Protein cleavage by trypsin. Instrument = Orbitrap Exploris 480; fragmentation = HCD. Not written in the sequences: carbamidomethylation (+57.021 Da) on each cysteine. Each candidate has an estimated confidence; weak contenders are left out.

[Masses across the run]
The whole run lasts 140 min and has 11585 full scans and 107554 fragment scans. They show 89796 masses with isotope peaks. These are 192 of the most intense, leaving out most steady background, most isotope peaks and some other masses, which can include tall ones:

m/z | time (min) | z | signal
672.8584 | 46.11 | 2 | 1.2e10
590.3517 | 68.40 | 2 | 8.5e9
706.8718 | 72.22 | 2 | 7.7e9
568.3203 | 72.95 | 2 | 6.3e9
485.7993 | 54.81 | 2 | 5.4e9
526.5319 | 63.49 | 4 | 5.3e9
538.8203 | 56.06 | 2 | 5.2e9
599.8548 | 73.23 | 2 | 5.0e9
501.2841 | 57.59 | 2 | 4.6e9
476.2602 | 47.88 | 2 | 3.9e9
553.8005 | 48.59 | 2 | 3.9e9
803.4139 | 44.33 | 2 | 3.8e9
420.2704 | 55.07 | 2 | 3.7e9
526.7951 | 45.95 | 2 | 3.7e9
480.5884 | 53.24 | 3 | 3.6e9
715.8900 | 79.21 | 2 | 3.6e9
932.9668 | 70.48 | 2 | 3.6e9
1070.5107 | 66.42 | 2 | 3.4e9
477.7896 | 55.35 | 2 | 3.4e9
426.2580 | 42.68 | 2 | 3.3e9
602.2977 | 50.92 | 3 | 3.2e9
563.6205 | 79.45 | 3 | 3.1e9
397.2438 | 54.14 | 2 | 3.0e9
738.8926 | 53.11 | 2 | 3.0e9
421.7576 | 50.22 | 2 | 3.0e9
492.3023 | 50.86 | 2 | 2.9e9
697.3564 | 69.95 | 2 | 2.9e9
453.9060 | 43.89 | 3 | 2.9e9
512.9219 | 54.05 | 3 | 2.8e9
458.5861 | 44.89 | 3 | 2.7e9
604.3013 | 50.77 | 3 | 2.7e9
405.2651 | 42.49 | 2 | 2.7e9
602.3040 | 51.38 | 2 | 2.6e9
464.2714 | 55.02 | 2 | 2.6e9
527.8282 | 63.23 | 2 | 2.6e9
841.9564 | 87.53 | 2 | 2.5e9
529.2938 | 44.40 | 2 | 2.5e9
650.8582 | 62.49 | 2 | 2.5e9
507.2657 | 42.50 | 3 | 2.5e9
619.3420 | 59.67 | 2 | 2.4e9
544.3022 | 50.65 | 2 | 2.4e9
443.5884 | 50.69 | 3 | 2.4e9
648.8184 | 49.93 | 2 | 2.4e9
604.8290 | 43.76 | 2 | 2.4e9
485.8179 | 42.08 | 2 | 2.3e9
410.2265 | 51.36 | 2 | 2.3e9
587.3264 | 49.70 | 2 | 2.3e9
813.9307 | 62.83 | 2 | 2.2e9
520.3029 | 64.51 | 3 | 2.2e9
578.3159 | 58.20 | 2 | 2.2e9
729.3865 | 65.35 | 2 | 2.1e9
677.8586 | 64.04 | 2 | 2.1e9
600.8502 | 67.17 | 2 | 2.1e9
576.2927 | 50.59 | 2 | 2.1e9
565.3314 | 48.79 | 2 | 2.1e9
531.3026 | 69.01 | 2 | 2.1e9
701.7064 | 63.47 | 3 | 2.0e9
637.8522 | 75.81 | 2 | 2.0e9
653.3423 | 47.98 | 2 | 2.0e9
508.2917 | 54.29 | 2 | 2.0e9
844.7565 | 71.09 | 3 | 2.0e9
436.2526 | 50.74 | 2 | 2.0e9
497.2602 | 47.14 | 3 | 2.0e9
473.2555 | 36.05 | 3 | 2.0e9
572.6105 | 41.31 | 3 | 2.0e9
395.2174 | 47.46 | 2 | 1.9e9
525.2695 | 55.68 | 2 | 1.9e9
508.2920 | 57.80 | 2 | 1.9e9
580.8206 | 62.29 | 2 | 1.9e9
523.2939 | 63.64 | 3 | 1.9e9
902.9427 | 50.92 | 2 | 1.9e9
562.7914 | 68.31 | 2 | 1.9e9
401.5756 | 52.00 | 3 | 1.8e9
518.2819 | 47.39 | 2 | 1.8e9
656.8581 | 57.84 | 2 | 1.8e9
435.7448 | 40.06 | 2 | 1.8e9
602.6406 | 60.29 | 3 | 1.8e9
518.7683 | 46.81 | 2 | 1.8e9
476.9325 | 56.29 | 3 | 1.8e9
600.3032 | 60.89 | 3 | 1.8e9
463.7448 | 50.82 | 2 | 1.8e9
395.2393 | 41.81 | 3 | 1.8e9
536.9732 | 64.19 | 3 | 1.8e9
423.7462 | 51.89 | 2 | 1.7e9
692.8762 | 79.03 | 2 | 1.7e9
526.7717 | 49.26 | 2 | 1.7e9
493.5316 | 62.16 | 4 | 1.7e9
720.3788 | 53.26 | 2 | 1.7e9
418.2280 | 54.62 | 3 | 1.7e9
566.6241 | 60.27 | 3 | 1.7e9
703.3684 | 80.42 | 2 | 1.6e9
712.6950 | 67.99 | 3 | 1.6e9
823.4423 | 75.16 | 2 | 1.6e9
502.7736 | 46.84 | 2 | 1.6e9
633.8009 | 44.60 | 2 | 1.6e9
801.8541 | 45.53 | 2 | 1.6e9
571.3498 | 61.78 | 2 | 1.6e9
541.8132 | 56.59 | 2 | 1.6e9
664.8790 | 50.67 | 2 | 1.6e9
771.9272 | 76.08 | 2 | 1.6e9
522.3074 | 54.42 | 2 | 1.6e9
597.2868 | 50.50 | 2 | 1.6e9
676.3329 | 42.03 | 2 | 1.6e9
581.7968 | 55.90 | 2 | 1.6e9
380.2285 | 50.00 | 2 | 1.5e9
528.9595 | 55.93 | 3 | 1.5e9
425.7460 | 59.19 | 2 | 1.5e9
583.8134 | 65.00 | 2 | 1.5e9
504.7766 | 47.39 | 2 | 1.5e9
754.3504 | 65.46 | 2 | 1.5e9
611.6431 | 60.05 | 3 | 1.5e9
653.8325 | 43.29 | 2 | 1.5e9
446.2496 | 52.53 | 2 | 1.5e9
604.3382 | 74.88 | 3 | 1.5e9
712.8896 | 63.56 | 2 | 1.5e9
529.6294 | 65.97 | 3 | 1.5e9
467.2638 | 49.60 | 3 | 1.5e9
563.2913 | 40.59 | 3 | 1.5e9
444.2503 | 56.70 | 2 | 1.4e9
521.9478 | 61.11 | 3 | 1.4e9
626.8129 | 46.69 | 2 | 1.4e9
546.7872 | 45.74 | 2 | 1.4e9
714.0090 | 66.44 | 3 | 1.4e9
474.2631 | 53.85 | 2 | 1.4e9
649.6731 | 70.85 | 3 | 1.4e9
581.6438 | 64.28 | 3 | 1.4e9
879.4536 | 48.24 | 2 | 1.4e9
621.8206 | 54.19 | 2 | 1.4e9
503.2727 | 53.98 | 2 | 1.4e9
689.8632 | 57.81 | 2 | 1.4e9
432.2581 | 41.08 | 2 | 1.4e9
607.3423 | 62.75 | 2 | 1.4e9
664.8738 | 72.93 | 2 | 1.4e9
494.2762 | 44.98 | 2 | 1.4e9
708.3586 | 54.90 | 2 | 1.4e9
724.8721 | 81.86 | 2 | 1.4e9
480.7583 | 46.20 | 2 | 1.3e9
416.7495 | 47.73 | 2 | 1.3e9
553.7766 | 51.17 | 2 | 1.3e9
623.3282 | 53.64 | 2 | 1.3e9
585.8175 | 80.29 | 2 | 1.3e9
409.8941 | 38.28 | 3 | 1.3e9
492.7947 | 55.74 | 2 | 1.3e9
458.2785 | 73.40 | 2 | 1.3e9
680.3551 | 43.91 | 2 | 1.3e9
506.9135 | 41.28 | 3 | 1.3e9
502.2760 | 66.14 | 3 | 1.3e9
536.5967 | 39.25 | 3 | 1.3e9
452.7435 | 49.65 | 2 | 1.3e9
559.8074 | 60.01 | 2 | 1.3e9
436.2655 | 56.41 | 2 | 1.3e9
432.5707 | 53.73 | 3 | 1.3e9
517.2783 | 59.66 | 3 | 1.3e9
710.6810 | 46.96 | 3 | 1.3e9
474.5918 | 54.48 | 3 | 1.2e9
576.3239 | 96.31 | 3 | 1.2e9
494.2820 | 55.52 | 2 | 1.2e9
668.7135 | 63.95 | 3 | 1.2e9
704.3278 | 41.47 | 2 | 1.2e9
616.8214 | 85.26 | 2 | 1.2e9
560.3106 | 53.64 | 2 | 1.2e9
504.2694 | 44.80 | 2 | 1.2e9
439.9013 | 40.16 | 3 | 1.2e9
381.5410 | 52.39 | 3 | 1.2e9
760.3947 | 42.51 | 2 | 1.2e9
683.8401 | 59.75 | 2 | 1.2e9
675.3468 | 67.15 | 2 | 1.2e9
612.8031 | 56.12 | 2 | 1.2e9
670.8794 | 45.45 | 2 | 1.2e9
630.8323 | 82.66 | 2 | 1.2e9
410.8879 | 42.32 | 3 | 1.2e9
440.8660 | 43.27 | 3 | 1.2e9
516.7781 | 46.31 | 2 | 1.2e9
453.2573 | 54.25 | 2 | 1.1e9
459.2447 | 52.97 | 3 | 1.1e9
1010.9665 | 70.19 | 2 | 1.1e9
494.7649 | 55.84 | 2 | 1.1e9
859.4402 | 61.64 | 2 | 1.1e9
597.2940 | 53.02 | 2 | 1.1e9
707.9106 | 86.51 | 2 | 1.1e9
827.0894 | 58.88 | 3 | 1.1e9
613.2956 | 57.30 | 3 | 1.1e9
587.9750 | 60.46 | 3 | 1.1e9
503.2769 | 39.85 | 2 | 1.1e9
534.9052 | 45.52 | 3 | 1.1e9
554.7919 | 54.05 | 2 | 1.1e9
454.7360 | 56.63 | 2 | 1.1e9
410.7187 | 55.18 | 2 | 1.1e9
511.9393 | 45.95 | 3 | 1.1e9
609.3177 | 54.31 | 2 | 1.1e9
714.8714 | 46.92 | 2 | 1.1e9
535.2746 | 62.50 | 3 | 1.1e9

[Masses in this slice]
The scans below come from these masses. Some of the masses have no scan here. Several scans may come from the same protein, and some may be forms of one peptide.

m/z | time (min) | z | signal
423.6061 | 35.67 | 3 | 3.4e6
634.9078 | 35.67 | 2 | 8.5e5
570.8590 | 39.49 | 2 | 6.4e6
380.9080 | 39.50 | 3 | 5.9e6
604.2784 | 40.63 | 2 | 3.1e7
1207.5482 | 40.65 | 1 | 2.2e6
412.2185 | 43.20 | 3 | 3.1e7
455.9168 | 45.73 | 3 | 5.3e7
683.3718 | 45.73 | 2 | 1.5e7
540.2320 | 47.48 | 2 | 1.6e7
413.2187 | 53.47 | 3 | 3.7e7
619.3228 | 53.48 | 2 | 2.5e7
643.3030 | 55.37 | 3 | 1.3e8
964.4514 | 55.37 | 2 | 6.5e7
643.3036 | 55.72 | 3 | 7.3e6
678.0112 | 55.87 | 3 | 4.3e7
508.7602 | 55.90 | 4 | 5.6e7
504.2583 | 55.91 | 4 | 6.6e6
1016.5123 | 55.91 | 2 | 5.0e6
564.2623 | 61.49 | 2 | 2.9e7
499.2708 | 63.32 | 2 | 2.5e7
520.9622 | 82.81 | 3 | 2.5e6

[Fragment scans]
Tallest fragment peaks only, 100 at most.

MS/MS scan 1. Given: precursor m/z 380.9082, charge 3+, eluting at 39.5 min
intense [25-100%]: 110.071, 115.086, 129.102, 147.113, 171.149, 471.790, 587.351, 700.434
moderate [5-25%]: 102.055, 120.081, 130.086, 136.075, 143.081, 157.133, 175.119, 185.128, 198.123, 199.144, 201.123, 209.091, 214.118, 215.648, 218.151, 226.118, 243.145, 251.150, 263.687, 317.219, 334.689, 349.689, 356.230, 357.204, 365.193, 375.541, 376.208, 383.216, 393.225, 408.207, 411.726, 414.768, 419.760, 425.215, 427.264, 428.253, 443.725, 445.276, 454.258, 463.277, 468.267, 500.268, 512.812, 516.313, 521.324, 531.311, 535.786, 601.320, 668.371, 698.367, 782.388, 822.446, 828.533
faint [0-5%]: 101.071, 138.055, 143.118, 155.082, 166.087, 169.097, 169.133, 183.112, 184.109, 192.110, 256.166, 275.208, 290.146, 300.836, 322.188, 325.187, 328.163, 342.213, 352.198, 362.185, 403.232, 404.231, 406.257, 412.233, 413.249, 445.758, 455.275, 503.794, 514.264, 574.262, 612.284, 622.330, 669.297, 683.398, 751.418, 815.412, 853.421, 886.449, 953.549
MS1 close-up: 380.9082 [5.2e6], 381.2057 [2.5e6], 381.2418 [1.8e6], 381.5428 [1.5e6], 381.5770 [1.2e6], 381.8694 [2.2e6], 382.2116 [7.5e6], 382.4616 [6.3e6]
Annotation:
m/z 101.071: Q immonium
m/z 129.102: y1-18
m/z 130.086: y1-17
m/z 147.113: y1
m/z 171.149: a2
m/z 199.144: b2
m/z 317.219: y3
m/z 328.163: internal AAQG
m/z 342.213: internal VNK
m/z 356.230: internal NKL
m/z 406.257: y8-17^2
m/z 414.768: y8^2
m/z 427.264: y4-18
m/z 428.253: y4-17
m/z 445.276: y4
m/z 463.277: y9-17^2
m/z 471.790: y9^2
m/z 512.812: y10-17^2
m/z 516.313: y5
m/z 521.324: y10^2
m/z 587.351: y6
m/z 700.434: y7
m/z 828.533: y8
Sequences that fit:
#1 VVNKLAAQGIK: very high, 99%
Source protein: Valine--tRNA ligase (valS, A0A412YI93, Bacteroides intestinalis)
Probably mixed in: AALAM[Oxidation]HAELAK, charge 3, m/z 381.21; its peaks: b2 143.081, y2 218.151, b3 256.166, y5 531.311, y6 668.371, y7 815.412, y8 886.449

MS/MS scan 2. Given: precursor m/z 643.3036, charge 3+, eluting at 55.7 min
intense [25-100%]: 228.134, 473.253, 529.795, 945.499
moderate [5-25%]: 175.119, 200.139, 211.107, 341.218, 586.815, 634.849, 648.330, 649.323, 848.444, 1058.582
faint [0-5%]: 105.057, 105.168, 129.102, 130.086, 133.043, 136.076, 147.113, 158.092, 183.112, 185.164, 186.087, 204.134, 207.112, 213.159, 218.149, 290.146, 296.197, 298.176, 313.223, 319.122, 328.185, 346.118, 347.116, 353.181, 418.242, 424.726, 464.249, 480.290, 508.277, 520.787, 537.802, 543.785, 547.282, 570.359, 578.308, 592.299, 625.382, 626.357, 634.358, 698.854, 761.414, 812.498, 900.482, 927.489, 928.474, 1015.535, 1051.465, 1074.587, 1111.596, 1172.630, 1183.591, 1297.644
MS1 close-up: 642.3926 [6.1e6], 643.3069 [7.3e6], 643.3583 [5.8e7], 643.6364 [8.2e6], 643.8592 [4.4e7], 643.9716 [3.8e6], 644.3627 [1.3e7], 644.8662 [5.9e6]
Annotation:
m/z 129.102: y1-18
m/z 130.086: y1-17
m/z 133.043: C(cam) immonium
m/z 147.113: y1
m/z 158.092: a2
m/z 186.087: b2
m/z 200.139: y2-18
m/z 218.149: y2
m/z 346.118: b3
m/z 464.249: y9^2
m/z 649.323: y13^2
m/z 698.854: y14^2
m/z 927.489: y9
m/z 1297.644: y13
Sequences that fit:
#1 NACWVPGTDHASIATEAK: high, 90%
Source protein: Valine--tRNA ligase (valS, A0A412YI93, Bacteroides intestinalis)
Probably mixed in: INLPSLTEKDR, charge 2, m/z 643.36; its peaks: y1 175.119, b2 228.134, y2 290.146, b3 341.218, y3 418.242, y4 547.282, y5 648.330, y6 761.414, y7 848.444, y8 945.499, y9 1058.582, b10 1111.596, y10 1172.630

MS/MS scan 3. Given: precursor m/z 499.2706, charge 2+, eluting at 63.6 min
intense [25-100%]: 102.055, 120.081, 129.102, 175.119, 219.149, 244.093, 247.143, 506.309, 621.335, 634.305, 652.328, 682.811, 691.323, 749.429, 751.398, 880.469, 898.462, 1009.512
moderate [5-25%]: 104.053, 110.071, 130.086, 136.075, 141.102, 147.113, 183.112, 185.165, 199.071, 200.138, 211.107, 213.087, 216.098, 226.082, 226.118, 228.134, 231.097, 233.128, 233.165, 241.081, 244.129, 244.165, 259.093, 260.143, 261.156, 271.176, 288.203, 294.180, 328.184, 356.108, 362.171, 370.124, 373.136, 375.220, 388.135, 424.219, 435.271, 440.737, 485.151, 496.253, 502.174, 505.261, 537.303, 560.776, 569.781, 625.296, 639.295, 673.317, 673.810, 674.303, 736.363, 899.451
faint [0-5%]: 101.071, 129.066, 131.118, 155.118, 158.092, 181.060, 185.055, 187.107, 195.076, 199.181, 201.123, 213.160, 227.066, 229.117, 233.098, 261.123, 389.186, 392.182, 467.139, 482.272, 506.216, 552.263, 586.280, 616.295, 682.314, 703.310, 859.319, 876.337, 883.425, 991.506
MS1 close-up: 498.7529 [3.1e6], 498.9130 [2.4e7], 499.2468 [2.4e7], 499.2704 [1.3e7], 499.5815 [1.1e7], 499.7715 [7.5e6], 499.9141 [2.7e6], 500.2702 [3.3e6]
Annotation:
m/z 120.081: F immonium
m/z 129.102: y1-18
m/z 130.086: y1-17
m/z 136.075: Y immonium
m/z 147.113: y1
m/z 219.149: a2
m/z 244.129: y2-17
m/z 247.143: b2
m/z 261.156: y2
m/z 328.184: internal VDL
m/z 362.171: internal FVD
m/z 392.182: internal DLY
m/z 424.219: y3
m/z 537.303: y4
m/z 652.328: y5
m/z 751.398: y6
m/z 898.462: y7
Sequences that fit:
#1 VFVDLYNK: very high, 99%
Source protein: Valine--tRNA ligase (valS, A0A412YI93, Bacteroides intestinalis)
Probably mixed in: INEEEMKDAFLR, charge 3, m/z 498.91; its peaks: y1 175.119, b2 228.134, y2 288.203, y3 435.271, y4 506.309, y5 621.335, y6 749.429, y7 880.469, y8 1009.512

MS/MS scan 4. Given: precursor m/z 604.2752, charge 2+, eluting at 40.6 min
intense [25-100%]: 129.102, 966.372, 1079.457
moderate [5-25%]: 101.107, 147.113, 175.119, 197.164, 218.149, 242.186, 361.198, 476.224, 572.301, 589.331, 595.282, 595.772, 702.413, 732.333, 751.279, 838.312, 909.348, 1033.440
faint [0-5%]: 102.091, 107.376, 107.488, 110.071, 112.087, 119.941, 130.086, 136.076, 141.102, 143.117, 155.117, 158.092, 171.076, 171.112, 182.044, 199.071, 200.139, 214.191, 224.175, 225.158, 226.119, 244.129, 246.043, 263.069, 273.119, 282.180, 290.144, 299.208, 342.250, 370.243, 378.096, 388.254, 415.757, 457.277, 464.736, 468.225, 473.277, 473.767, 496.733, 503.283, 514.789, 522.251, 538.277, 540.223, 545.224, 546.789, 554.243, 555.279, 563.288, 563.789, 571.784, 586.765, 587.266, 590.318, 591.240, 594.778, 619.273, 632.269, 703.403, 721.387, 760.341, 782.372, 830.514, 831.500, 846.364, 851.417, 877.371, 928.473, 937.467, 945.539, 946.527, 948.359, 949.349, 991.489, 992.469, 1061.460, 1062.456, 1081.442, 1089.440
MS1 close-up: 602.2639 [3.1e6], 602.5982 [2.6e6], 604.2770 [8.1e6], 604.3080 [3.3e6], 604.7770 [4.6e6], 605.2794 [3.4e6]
Annotation:
m/z 101.107: a1
m/z 112.087: R-17 immonium
m/z 143.117: internal LG-28
m/z 158.092: y1-17
m/z 171.112: internal LG
m/z 175.119: y1
m/z 214.191: a2
m/z 224.175: b2-18
m/z 225.158: b2-17
m/z 242.186: b2
m/z 273.119: y2-17
m/z 282.180: b3-17
m/z 290.144: y2
m/z 299.208: b3
m/z 342.250: a4
m/z 370.243: b4
m/z 457.277: b5
m/z 476.224: y3
m/z 732.333: b7
m/z 751.279: y5
m/z 838.312: y6
m/z 909.348: y7
m/z 948.359: y8-18
m/z 949.349: y8-17
m/z 966.372: y8
m/z 1033.440: b9
m/z 1079.457: y9
Sequences that fit:
#1 KLGASCDWDR: high, 90%
Source protein: Valine--tRNA ligase (valS, A0A412YI93, Bacteroides intestinalis)
Probably mixed in: DM[Oxidation]DKLSNGLAK, charge 2, m/z 604.30; its peaks: y1 147.113, y2 218.149, b2 263.069, b3 378.096, y4 388.254, y6 589.331, b5 619.273, y7 702.413, b8 877.371, y9 945.539

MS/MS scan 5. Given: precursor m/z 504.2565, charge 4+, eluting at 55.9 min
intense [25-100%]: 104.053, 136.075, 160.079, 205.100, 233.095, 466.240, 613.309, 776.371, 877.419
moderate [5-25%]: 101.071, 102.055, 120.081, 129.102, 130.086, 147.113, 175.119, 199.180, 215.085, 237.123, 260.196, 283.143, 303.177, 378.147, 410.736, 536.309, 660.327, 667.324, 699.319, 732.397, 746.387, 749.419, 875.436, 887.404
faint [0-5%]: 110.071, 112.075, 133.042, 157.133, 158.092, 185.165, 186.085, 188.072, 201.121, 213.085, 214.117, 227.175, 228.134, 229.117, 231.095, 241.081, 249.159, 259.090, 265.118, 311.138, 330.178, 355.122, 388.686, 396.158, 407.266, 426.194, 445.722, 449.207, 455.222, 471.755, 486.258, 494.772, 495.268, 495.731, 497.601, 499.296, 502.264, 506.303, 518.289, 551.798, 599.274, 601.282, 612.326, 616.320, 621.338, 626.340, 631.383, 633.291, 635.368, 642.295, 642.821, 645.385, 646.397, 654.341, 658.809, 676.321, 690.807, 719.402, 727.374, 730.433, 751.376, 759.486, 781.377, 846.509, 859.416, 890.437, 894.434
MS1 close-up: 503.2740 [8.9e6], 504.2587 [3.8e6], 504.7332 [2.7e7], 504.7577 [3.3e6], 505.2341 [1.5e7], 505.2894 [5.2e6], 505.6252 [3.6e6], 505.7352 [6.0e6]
Annotation:
m/z 102.055: E immonium
m/z 110.071: H immonium
m/z 129.102: y1-18
m/z 130.086: y1-17
m/z 136.075: Y immonium
m/z 147.113: y1
m/z 157.133: a2
m/z 445.722: y7^2
m/z 502.264: y8^2
m/z 551.798: y9^2
m/z 599.274: y5
m/z 616.320: y10^2
m/z 654.341: b7
m/z 727.374: y6
m/z 890.437: y7
Sequences that fit:
#1 ALTALSD[Dehydrated]EEVIYKEEHGK: very low, 10%
#2 ALT[Dehydrated]ALSDEEVIYKEEHGK: very low, 10%
#3 ALTALS[Dehydrated]DEEVIYKEEHGK: very low, 10%
#4 ALTALSDE[Dehydrated]EVIYKEEHGK: very low, 5%
#5 other: moderate, 65%
Same sequence; the site is what is uncertain.
Source protein: Valine--tRNA ligase (valS, A0A412YI93, Bacteroides intestinalis), if the peptide is right

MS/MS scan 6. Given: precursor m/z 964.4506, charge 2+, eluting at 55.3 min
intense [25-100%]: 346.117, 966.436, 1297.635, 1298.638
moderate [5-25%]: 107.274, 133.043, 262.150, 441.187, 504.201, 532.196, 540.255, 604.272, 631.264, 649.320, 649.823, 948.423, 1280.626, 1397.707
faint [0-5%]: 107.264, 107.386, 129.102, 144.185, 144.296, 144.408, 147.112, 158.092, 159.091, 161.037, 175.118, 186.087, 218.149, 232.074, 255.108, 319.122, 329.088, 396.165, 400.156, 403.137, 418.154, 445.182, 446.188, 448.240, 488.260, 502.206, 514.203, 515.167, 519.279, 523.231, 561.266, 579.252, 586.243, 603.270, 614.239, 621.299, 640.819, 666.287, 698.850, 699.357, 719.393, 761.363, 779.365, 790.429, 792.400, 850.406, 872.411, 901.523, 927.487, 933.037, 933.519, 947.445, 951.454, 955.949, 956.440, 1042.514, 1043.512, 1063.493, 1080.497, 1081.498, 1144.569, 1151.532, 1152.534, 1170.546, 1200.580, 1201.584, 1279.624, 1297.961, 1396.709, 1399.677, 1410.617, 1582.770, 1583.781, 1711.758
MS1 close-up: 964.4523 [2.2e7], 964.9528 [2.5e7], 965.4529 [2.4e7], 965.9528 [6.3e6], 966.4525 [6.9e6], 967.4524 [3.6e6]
Same neutral mass as scan 2, in a different charge state and at about the same time. The peaks in common include that scan's b2, b3, y1, y2, y9, y13, y13^2 and y14^2.
Annotation:
m/z 129.102: y1-18
m/z 133.043: C(cam) immonium
m/z 147.112: y1
m/z 158.092: a2
m/z 159.091: W immonium
m/z 186.087: b2
m/z 218.149: y2
m/z 329.088: b3-17
m/z 346.117: b3
m/z 418.154: internal ACW
m/z 446.188: internal CWV
m/z 448.240: y4
m/z 504.201: a4
m/z 515.167: b4-17
m/z 519.279: y5
m/z 532.196: b4
m/z 579.252: internal PGTDHA
m/z 603.270: a5
m/z 614.239: b5-17
m/z 631.264: b5
m/z 649.320: y13^2
m/z 698.850: y14^2
m/z 719.393: y7
m/z 790.429: y8
m/z 927.487: y9
m/z 1042.514: y10
m/z 1043.512: y10 iso1
m/z 1200.580: y12
m/z 1201.584: y12 iso1
m/z 1279.624: y13-18
m/z 1297.635: y13
m/z 1396.709: y14
m/z 1582.770: y15
Sequences that fit:
#1 NACWVPGTDHASIATEAK: very high, 99%
Source protein: Valine--tRNA ligase (valS, A0A412YI93, Bacteroides intestinalis)

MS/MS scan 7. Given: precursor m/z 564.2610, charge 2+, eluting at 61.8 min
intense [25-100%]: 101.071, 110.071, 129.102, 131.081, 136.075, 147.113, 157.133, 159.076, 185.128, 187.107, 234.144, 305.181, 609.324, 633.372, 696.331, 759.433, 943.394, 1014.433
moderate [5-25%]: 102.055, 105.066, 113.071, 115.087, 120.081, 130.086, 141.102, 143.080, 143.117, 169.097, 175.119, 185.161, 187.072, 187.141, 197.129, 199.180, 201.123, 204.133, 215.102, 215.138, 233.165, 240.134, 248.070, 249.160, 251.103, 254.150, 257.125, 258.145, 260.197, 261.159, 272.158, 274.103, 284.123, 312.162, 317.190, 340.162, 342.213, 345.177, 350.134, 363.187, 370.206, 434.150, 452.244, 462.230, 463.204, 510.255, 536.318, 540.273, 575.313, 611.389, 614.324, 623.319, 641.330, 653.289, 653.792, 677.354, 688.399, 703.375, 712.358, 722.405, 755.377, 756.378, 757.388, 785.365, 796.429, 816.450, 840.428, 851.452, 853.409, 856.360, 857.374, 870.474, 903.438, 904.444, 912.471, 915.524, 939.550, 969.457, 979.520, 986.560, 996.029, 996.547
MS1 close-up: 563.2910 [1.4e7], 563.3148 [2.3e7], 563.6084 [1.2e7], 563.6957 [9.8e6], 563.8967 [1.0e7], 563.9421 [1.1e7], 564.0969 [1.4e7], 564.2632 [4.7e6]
Annotation:
m/z 102.055: E immonium
m/z 120.081: F immonium
m/z 129.102: y1-18
m/z 130.086: y1-17
m/z 147.113: y1
m/z 157.133: a2
m/z 185.128: b2
m/z 234.144: y2
m/z 254.150: b3-18
m/z 272.158: b3
m/z 345.177: y3-18
m/z 363.187: y3
m/z 434.150: internal SCW
m/z 510.255: y4
m/z 696.331: y5
m/z 856.360: y6
m/z 943.394: y7
m/z 1014.433: y8
Sequences that fit:
#1 LASCWFESK: very high, 99%
Source protein: a variant or close relative of Valine--tRNA ligase (valS, A0A412YI93, Bacteroides intestinalis)
Probably mixed in: AAGGLAIIGTER, charge 2, m/z 564.82; its peaks: b2 143.080, y1 175.119, b4 257.125, b5 370.206, y4 462.230, y5 575.313, y6 688.399, y7 759.433, y10 986.560

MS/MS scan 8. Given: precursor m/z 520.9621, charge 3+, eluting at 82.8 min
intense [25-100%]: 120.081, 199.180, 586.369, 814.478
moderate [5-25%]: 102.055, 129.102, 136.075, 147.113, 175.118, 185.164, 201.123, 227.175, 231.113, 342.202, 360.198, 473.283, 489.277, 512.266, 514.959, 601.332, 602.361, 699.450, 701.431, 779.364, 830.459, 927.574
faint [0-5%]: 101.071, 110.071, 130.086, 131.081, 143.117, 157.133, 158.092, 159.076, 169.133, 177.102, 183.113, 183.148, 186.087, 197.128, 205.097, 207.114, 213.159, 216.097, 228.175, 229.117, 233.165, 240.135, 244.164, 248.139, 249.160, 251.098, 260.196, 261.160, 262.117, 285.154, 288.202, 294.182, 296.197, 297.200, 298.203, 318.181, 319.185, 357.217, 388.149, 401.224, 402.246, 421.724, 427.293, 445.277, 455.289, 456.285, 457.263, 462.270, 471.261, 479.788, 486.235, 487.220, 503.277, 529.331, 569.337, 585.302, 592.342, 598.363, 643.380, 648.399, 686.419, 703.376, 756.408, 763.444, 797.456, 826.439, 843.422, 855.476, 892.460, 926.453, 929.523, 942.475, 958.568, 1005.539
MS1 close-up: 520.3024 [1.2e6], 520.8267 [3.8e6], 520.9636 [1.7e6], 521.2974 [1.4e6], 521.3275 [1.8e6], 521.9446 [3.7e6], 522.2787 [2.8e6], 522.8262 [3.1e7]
Annotation:
m/z 101.071: a1
m/z 102.055: E immonium
m/z 120.081: F immonium
m/z 158.092: y1-17
m/z 175.118: y1
m/z 248.139: a2
m/z 288.202: y2
m/z 388.149: b3-17
m/z 402.246: y3
m/z 421.724: b7-18^2
m/z 456.285: internal EVVK
m/z 479.788: y8^2
m/z 486.235: b4-18
m/z 487.220: b4-17
m/z 489.277: y4
m/z 514.959: prec-18^3
m/z 585.302: b5-18
m/z 602.361: y5
m/z 643.380: y11^2
m/z 701.431: y6
m/z 843.422: b7-17
m/z 958.568: y8
Sequences that fit:
#1 QFEVVKEVISNIR: very high, 99%
Source protein: a variant or close relative of Valine--tRNA ligase (valS, A0A412YI93, Bacteroides intestinalis)
Probably mixed in: IIDILLNAR, charge 2, m/z 520.83; its peaks: b2 227.175, b3 342.202, y3 360.198, b4 455.289, y4 473.283, y5 586.369, y6 699.450, y7 814.478

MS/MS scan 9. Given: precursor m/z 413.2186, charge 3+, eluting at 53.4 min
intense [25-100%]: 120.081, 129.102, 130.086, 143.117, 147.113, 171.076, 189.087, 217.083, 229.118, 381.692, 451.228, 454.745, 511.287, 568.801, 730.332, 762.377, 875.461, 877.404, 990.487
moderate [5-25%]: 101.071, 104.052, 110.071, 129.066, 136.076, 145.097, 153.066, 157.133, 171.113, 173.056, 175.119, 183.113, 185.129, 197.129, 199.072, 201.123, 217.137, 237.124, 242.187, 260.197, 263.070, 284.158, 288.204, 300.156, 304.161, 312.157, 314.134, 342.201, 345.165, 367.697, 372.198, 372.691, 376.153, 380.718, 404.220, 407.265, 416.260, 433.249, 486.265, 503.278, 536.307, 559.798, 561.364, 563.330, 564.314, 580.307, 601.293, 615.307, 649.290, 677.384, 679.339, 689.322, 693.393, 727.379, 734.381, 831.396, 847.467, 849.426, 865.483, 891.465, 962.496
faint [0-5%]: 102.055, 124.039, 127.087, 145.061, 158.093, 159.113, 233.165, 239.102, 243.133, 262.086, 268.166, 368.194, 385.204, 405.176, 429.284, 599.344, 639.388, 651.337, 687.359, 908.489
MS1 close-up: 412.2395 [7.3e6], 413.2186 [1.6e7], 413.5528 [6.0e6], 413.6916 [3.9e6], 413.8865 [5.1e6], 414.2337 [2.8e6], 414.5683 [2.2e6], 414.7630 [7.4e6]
Annotation:
m/z 102.055: E immonium
m/z 120.081: F immonium
m/z 129.102: y1-18
m/z 130.086: y1-17
m/z 147.113: y1
m/z 189.087: a2
m/z 199.072: b2-18
m/z 217.083: b2
m/z 242.187: y2-18
m/z 260.197: y2
m/z 312.157: b3-18
m/z 404.220: y6^2
m/z 407.265: y3
m/z 454.745: y7^2
m/z 486.265: internal DLTR
m/z 511.287: y8^2
m/z 536.307: y4
m/z 559.798: y9-18^2
m/z 568.801: y9^2
m/z 651.337: y5
m/z 891.465: y7-17
m/z 908.489: y7
Sequences that fit:
#1 TDLTRDEFLK: high, 95%
Source protein: Valine--tRNA ligase (valS, A0A412YI93, Bacteroides intestinalis)

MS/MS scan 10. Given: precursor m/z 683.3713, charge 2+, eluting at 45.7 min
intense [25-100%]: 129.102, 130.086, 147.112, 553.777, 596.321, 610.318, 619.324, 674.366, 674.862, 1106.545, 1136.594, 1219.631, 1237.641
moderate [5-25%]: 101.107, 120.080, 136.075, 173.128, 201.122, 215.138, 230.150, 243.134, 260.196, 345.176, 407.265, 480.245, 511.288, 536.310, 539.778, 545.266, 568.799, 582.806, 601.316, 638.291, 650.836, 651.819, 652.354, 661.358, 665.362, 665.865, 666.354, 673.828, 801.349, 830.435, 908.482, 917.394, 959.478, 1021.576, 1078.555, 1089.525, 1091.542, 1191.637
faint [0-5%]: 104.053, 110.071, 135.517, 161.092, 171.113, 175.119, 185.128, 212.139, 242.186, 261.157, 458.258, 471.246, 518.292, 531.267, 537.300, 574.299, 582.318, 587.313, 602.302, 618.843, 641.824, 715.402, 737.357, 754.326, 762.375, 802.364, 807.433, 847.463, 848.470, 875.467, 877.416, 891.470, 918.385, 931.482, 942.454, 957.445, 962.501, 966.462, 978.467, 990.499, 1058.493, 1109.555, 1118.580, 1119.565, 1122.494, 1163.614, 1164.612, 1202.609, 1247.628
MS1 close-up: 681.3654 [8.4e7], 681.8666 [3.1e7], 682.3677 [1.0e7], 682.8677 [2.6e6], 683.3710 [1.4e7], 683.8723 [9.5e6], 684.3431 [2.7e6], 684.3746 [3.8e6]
Against scan 9, the neutral mass is about 128.09 Da heavier. The peaks in common include that scan's y1, y2, y3, y4, y7, y8^2 and y9^2. Moved by the same mass: that scan's b2 to 345.176 (b3 here).
Annotation:
m/z 101.107: a1
m/z 120.080: F immonium
m/z 129.102: y1-18
m/z 130.086: y1-17
m/z 147.112: y1
m/z 212.139: b2-18
m/z 215.138: internal LT
m/z 230.150: b2
m/z 242.186: y2-18
m/z 260.196: y2
m/z 261.157: internal FL
m/z 345.176: b3
m/z 407.265: y3
m/z 458.258: b4
m/z 480.245: b8^2
m/z 511.288: y8^2
m/z 518.292: y4-18
m/z 536.310: y4
m/z 545.266: b9-17^2
m/z 553.777: b9^2
m/z 568.799: y9^2
m/z 601.316: b10-18^2
m/z 610.318: b10^2
m/z 619.324: y10^2
m/z 674.366: prec-18^2
m/z 674.862: prec-17^2
m/z 715.402: b6
m/z 807.433: y6
m/z 830.435: b7
m/z 908.482: y7
m/z 931.482: a8
m/z 942.454: b8-17
m/z 959.478: b8
m/z 1078.555: a9
m/z 1089.525: b9-17
m/z 1106.545: b9
m/z 1118.580: y9-18
m/z 1119.565: y9-17
m/z 1136.594: y9
m/z 1191.637: a10
m/z 1202.609: b10-17
m/z 1219.631: b10
m/z 1237.641: y10
Sequences that fit:
#1 KTDLTRDEFLK: very high, 99%
Source protein: Valine--tRNA ligase (valS, A0A412YI93, Bacteroides intestinalis)

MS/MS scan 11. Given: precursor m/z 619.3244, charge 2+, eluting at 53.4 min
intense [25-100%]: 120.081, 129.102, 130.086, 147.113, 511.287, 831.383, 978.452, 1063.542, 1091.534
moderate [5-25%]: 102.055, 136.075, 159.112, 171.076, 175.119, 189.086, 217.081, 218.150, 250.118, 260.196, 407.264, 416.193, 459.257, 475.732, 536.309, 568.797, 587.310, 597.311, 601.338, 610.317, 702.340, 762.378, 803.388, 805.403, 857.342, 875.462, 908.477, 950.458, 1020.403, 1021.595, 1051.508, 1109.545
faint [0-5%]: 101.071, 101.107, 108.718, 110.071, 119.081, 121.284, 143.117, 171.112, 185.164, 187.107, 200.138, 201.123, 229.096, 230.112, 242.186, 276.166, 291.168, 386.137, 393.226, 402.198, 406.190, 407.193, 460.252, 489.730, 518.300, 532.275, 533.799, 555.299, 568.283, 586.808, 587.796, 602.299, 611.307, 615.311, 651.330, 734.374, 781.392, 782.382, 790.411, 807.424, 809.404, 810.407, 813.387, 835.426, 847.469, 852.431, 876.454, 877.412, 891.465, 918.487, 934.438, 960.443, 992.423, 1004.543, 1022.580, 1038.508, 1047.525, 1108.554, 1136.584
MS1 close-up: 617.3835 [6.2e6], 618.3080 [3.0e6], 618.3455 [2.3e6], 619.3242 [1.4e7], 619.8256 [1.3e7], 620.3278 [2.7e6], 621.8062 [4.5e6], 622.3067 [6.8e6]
Same neutral mass as scan 9, in a different charge state and at about the same time. Recurring here: scan 9's y1, y2, y3, y4, y5, y7, y8^2 and y9^2.
Annotation:
m/z 101.107: K immonium
m/z 102.055: E immonium
m/z 120.081: F immonium
m/z 129.102: y1-18
m/z 130.086: y1-17
m/z 147.113: y1
m/z 189.086: a2
m/z 217.081: b2
m/z 242.186: y2-18
m/z 260.196: y2
m/z 407.193: b7-18^2
m/z 407.264: y3
m/z 416.193: b7^2
m/z 489.730: b8^2
m/z 511.287: y8^2
m/z 518.300: y4-18
m/z 536.309: y4
m/z 568.797: y9^2
m/z 587.310: b5
m/z 610.317: prec-18^2
m/z 651.330: y5
m/z 702.340: b6
m/z 790.411: y6-17
m/z 803.388: a7
m/z 807.424: y6
m/z 831.383: b7
m/z 891.465: y7-17
m/z 908.477: y7
m/z 950.458: a8
m/z 960.443: b8-18
m/z 978.452: b8
m/z 1004.543: y8-17
m/z 1063.542: a9
m/z 1091.534: b9
m/z 1136.584: y9
Sequences that fit:
#1 TDLTRDEFLK: very high, 99%
Source protein: Valine--tRNA ligase (valS, A0A412YI93, Bacteroides intestinalis)

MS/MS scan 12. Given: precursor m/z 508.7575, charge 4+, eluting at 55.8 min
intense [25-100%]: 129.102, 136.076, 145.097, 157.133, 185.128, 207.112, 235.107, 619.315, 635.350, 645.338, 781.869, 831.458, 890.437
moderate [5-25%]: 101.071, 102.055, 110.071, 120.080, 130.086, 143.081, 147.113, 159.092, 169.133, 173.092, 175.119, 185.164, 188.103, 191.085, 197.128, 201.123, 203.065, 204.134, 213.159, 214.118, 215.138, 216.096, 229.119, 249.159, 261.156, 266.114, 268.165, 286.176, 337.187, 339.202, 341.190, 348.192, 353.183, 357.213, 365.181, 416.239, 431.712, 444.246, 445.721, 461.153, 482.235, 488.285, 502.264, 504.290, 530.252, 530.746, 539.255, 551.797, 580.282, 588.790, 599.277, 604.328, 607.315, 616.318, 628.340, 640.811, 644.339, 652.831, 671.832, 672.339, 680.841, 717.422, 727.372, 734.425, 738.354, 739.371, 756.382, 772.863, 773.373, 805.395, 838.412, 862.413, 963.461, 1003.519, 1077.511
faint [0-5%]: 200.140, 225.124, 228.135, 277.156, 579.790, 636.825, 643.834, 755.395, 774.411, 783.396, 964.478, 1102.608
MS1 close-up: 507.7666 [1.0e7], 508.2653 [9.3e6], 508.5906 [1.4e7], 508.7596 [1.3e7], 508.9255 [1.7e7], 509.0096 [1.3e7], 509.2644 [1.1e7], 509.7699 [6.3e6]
Annotation:
m/z 102.055: E immonium
m/z 110.071: H immonium
m/z 129.102: y1-18
m/z 130.086: y1-17
m/z 136.076: Y immonium
m/z 147.113: y1
m/z 157.133: a2
m/z 185.128: b2
m/z 204.134: y2
m/z 268.165: b3-18
m/z 286.176: b3
m/z 339.202: b4-18
m/z 341.190: y3
m/z 357.213: b4
m/z 445.721: y7^2
m/z 461.153: internal SDEE
m/z 502.264: y8^2
m/z 551.797: y9^2
m/z 599.277: y5
m/z 607.315: y10-18^2
m/z 616.318: y10^2
m/z 671.832: y11-18^2
m/z 672.339: y11-18^2 iso1
m/z 680.841: y11^2
m/z 727.372: y6
m/z 738.354: y12^2
m/z 772.863: y13-18^2
m/z 781.869: y13^2
m/z 838.412: y14^2
m/z 890.437: y7
m/z 1003.519: y8
Sequences that fit:
#1 ALTALSDEEVIYKEEHGK: high, 90%
Source protein: Valine--tRNA ligase (valS, A0A412YI93, Bacteroides intestinalis)

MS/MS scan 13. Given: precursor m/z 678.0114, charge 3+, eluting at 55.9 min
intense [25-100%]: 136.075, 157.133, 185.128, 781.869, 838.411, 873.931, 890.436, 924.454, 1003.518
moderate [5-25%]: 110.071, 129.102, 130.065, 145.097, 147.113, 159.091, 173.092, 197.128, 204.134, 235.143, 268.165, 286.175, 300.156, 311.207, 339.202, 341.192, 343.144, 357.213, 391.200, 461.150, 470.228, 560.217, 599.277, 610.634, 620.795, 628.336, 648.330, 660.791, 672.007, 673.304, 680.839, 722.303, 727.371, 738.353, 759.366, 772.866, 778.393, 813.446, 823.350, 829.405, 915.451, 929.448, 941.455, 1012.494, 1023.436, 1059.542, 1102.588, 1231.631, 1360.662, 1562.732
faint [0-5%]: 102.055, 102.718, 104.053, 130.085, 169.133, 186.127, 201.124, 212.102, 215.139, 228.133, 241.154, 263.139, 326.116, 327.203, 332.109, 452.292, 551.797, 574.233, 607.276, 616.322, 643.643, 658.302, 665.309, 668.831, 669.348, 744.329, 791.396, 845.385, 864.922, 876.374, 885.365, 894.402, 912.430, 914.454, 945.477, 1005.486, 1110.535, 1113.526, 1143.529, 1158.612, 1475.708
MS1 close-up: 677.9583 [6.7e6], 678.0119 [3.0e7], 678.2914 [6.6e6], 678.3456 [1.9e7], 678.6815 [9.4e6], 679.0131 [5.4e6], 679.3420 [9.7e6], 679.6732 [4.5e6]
The same neutral mass as scan 12, at another charge and at about the same time. Recurring here: that scan's y7, y8, y9^2, y10^2, y11^2, y12^2, y13^2 and y14^2.
Annotation:
m/z 102.055: E immonium
m/z 110.071: H immonium
m/z 129.102: y1-18
m/z 130.085: y1-17
m/z 136.075: Y immonium
m/z 145.097: internal TA-28
m/z 147.113: y1
m/z 157.133: a2
m/z 173.092: internal TA
m/z 185.128: b2
m/z 197.128: internal LT-18
m/z 201.124: internal LS
m/z 204.134: y2
m/z 215.139: internal LT
m/z 268.165: b3-18
m/z 286.175: b3
m/z 332.109: internal SDE
m/z 339.202: b4-18
m/z 341.192: y3
m/z 357.213: b4
m/z 461.150: internal SDEE
m/z 551.797: y9^2
m/z 599.277: y5
m/z 616.322: y10^2
m/z 672.007: prec-18^3
m/z 680.839: y11^2
m/z 727.371: y6
m/z 738.353: y12^2
m/z 772.866: y13-18^2
m/z 781.869: y13^2
m/z 829.405: y14-18^2
m/z 838.411: y14^2
m/z 864.922: y15-18^2
m/z 873.931: y15^2
m/z 890.436: y7
m/z 912.430: b9-18
m/z 915.451: y16-18^2
m/z 924.454: y16^2
m/z 1003.518: y8
m/z 1102.588: y9
m/z 1231.631: y10
m/z 1360.662: y11
m/z 1475.708: y12
m/z 1562.732: y13
Sequences that fit:
#1 ALTALSDEEVIYKEEHGK: very high, 99%
Source protein: Valine--tRNA ligase (valS, A0A412YI93, Bacteroides intestinalis)
Probably mixed in: NPMAYLNTTSDK, charge 2, m/z 677.82; its peaks: b2 212.102, b3 343.144, y6 665.309, y7 778.393, y8 941.455, y9 1012.494, y10 1143.529

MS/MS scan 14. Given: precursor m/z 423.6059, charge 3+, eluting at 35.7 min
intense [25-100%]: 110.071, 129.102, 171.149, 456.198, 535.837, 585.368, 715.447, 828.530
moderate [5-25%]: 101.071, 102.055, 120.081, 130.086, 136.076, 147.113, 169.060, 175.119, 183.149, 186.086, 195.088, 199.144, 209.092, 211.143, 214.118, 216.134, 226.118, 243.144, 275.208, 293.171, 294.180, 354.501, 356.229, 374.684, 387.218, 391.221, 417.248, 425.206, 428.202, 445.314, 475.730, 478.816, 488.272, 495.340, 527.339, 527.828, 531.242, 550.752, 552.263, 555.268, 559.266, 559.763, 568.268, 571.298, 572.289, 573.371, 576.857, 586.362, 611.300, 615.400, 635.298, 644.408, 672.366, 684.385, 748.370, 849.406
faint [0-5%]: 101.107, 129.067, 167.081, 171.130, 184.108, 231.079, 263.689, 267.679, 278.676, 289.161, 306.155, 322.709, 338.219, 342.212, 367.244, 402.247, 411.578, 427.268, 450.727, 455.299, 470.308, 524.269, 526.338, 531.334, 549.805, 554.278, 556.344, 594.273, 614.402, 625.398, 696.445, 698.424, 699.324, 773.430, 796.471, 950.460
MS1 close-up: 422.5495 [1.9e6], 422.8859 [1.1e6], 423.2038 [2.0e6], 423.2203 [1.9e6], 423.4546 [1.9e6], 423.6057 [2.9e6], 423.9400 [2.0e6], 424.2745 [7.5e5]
Relative to scan 1, this peptide measures about 128.09 Da heavier. The peaks in common include scan 1's b2 and y1. Moved by the same mass: scan 1's y3 to 445.314 (y4 here), y4 to 573.371 (y5 here), y5 to 644.408 (y6 here), y6 to 715.447 (y7 here), y7 to 828.530 (y8 here).
Annotation:
m/z 101.071: Q immonium
m/z 101.107: K immonium
m/z 129.102: y1-18
m/z 130.086: y1-17
m/z 147.113: y1
m/z 171.149: a2
m/z 199.144: b2
m/z 275.208: y2
m/z 278.676: y5-17^2
m/z 322.709: y6^2
m/z 342.212: internal VNK
m/z 356.229: internal NKL
m/z 427.268: internal NKLA
m/z 445.314: y4
m/z 455.299: internal VNKL
m/z 478.816: y9^2
m/z 535.837: y10^2
m/z 556.344: y5-17
m/z 573.371: y5
m/z 576.857: y11-17^2
m/z 585.368: y11^2
m/z 625.398: b6
m/z 644.408: y6
m/z 696.445: b7
m/z 698.424: y7-17
m/z 715.447: y7
m/z 828.530: y8
Sequences that fit:
#1 VVNKLAAQGIKK: very high, 99%
Source protein: Valine--tRNA ligase (valS, A0A412YI93, Bacteroides intestinalis)
Probably mixed in: HGFGGVGQTTHGQHNR, charge 4, m/z 423.20; its peaks: y1 175.119, b2 195.088, y2 289.161, b5 456.198, y4 554.278, b6 555.268, y5 611.300, y7 849.406, y8 950.460

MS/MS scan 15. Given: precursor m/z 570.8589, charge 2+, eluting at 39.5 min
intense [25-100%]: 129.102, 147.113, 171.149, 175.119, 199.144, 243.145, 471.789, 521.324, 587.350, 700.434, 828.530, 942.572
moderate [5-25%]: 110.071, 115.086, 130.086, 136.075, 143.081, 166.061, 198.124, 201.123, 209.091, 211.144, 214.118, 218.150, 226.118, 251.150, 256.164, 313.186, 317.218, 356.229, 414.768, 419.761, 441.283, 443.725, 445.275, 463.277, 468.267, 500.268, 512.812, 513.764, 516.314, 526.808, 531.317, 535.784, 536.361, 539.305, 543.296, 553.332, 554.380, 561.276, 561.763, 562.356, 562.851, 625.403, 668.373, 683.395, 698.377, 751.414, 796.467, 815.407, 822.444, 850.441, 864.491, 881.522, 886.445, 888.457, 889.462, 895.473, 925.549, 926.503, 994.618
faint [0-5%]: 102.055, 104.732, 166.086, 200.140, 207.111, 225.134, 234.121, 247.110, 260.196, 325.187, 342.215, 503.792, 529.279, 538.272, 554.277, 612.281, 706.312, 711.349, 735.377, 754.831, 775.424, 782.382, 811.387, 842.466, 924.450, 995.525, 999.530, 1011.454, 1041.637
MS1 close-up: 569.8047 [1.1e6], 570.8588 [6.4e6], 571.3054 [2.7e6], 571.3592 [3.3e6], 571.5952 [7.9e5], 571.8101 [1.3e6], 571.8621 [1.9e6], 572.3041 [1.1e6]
Same neutral mass as scan 1, at another charge and at about the same time. Recurring here: scan 1's y4, y5, y6, y7, y8, y8^2, y9^2 and y10^2.
Annotation:
m/z 129.102: y1-18
m/z 130.086: y1-17
m/z 147.113: y1
m/z 171.149: a2
m/z 199.144: b2
m/z 214.118: internal VN
m/z 243.145: internal NK
m/z 260.196: y2
m/z 313.186: b3
m/z 317.218: y3
m/z 342.215: internal VNK
m/z 356.229: internal NKL
m/z 414.768: y8^2
m/z 441.283: b4
m/z 445.275: y4
m/z 463.277: y9-17^2
m/z 471.789: y9^2
m/z 512.812: y10-17^2
m/z 516.314: y5
m/z 521.324: y10^2
m/z 587.350: y6
m/z 625.403: b6
m/z 700.434: y7
m/z 828.530: y8
m/z 864.491: b9-17
m/z 881.522: b9
m/z 925.549: y9-17
m/z 942.572: y9
m/z 1041.637: y10
Sequences that fit:
#1 VVNKLAAQGIK: very high, 99%
Source protein: Valine--tRNA ligase (valS, A0A412YI93, Bacteroides intestinalis)
Probably mixed in: AALAM[Oxidation]HAELAK, charge 2, m/z 571.30; its peaks: b2 143.081, y2 218.150, b3 256.164, y5 531.317, y6 668.373, y7 815.407, y8 886.445, y9 999.530

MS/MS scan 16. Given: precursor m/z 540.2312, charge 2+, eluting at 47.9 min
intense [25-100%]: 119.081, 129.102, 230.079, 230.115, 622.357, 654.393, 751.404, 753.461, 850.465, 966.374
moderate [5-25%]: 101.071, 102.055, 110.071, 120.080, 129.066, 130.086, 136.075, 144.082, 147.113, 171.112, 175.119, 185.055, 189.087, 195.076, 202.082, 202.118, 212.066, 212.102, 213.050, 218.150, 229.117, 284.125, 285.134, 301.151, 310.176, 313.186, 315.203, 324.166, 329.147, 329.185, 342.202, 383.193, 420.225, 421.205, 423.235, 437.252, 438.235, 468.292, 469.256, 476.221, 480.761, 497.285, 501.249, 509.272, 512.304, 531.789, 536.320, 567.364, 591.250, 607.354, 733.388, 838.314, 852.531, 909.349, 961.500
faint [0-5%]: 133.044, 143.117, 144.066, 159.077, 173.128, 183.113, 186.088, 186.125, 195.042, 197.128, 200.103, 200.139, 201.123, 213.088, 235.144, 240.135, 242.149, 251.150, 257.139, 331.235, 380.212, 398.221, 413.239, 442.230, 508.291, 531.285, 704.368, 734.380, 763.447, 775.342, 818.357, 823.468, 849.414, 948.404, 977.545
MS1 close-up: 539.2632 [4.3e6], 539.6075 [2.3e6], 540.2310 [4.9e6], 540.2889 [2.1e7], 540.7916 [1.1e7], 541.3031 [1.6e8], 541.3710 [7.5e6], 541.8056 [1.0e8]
Relative to scan 4, this peptide measures about 128.09 Da lighter. The peaks in common include scan 4's y1, y3, y6, y7 and y8. Moved by the same mass: that scan's b4 to 242.149 (b3 here).
Annotation:
m/z 133.044: C(cam) immonium
m/z 143.117: a2
m/z 171.112: b2
m/z 175.119: y1
m/z 242.149: b3
m/z 476.221: y3
m/z 591.250: y4
m/z 838.314: y6
m/z 909.349: y7
m/z 966.374: y8
Sequences that fit:
#1 LGASCDWDR: high, 90%
Source protein: Valine--tRNA ligase (valS, A0A412YI93, Bacteroides intestinalis)
Probably mixed in: TQVELAQYK, charge 2, m/z 540.29; its peaks: y1 147.113, b2 230.115, y2 310.176, y3 438.235, y4 509.272, y5 622.357, y7 850.465

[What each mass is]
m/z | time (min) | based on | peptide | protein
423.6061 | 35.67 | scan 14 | VVNKLAAQGIKK | valS
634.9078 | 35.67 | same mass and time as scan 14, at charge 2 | VVNKLAAQGIKK | valS
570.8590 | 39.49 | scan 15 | VVNKLAAQGIK | valS
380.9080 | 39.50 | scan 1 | VVNKLAAQGIK | valS
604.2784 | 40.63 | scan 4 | KLGASCDWDR | valS
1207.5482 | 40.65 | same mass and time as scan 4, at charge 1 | KLGASCDWDR | valS
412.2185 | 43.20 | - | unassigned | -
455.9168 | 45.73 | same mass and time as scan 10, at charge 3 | KTDLTRDEFLK | valS
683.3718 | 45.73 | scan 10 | KTDLTRDEFLK | valS
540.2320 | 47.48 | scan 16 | LGASCDWDR | valS
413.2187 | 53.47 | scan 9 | TDLTRDEFLK | valS
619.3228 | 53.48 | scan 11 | TDLTRDEFLK | valS
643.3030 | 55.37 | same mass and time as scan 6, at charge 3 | NACWVPGTDHASIATEAK | valS
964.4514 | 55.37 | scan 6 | NACWVPGTDHASIATEAK | valS
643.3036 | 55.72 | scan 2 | NACWVPGTDHASIATEAK | valS
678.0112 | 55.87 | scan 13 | ALTALSDEEVIYKEEHGK | valS
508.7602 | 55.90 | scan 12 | ALTALSDEEVIYKEEHGK | valS
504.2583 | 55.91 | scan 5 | ALTALSD[Dehydrated]EEVIYKEEHGK (only a guess) | valS, if the peptide is right
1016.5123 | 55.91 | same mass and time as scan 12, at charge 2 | ALTALSDEEVIYKEEHGK | valS
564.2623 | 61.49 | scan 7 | LASCWFESK | a variant or close relative of valS
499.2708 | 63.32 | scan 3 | VFVDLYNK | valS
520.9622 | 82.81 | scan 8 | QFEVVKEVISNIR | a variant or close relative of valS

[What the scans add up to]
- Scans 1, 2, 3, 4, 6, 7, 8, 9, 10, 11, 12, 13, 14, 15 and 16: 11 peptides of Valine--tRNA ligase (valS, A0A412YI93, Bacteroides intestinalis) or of its close relatives. Scan 5 may belong here too.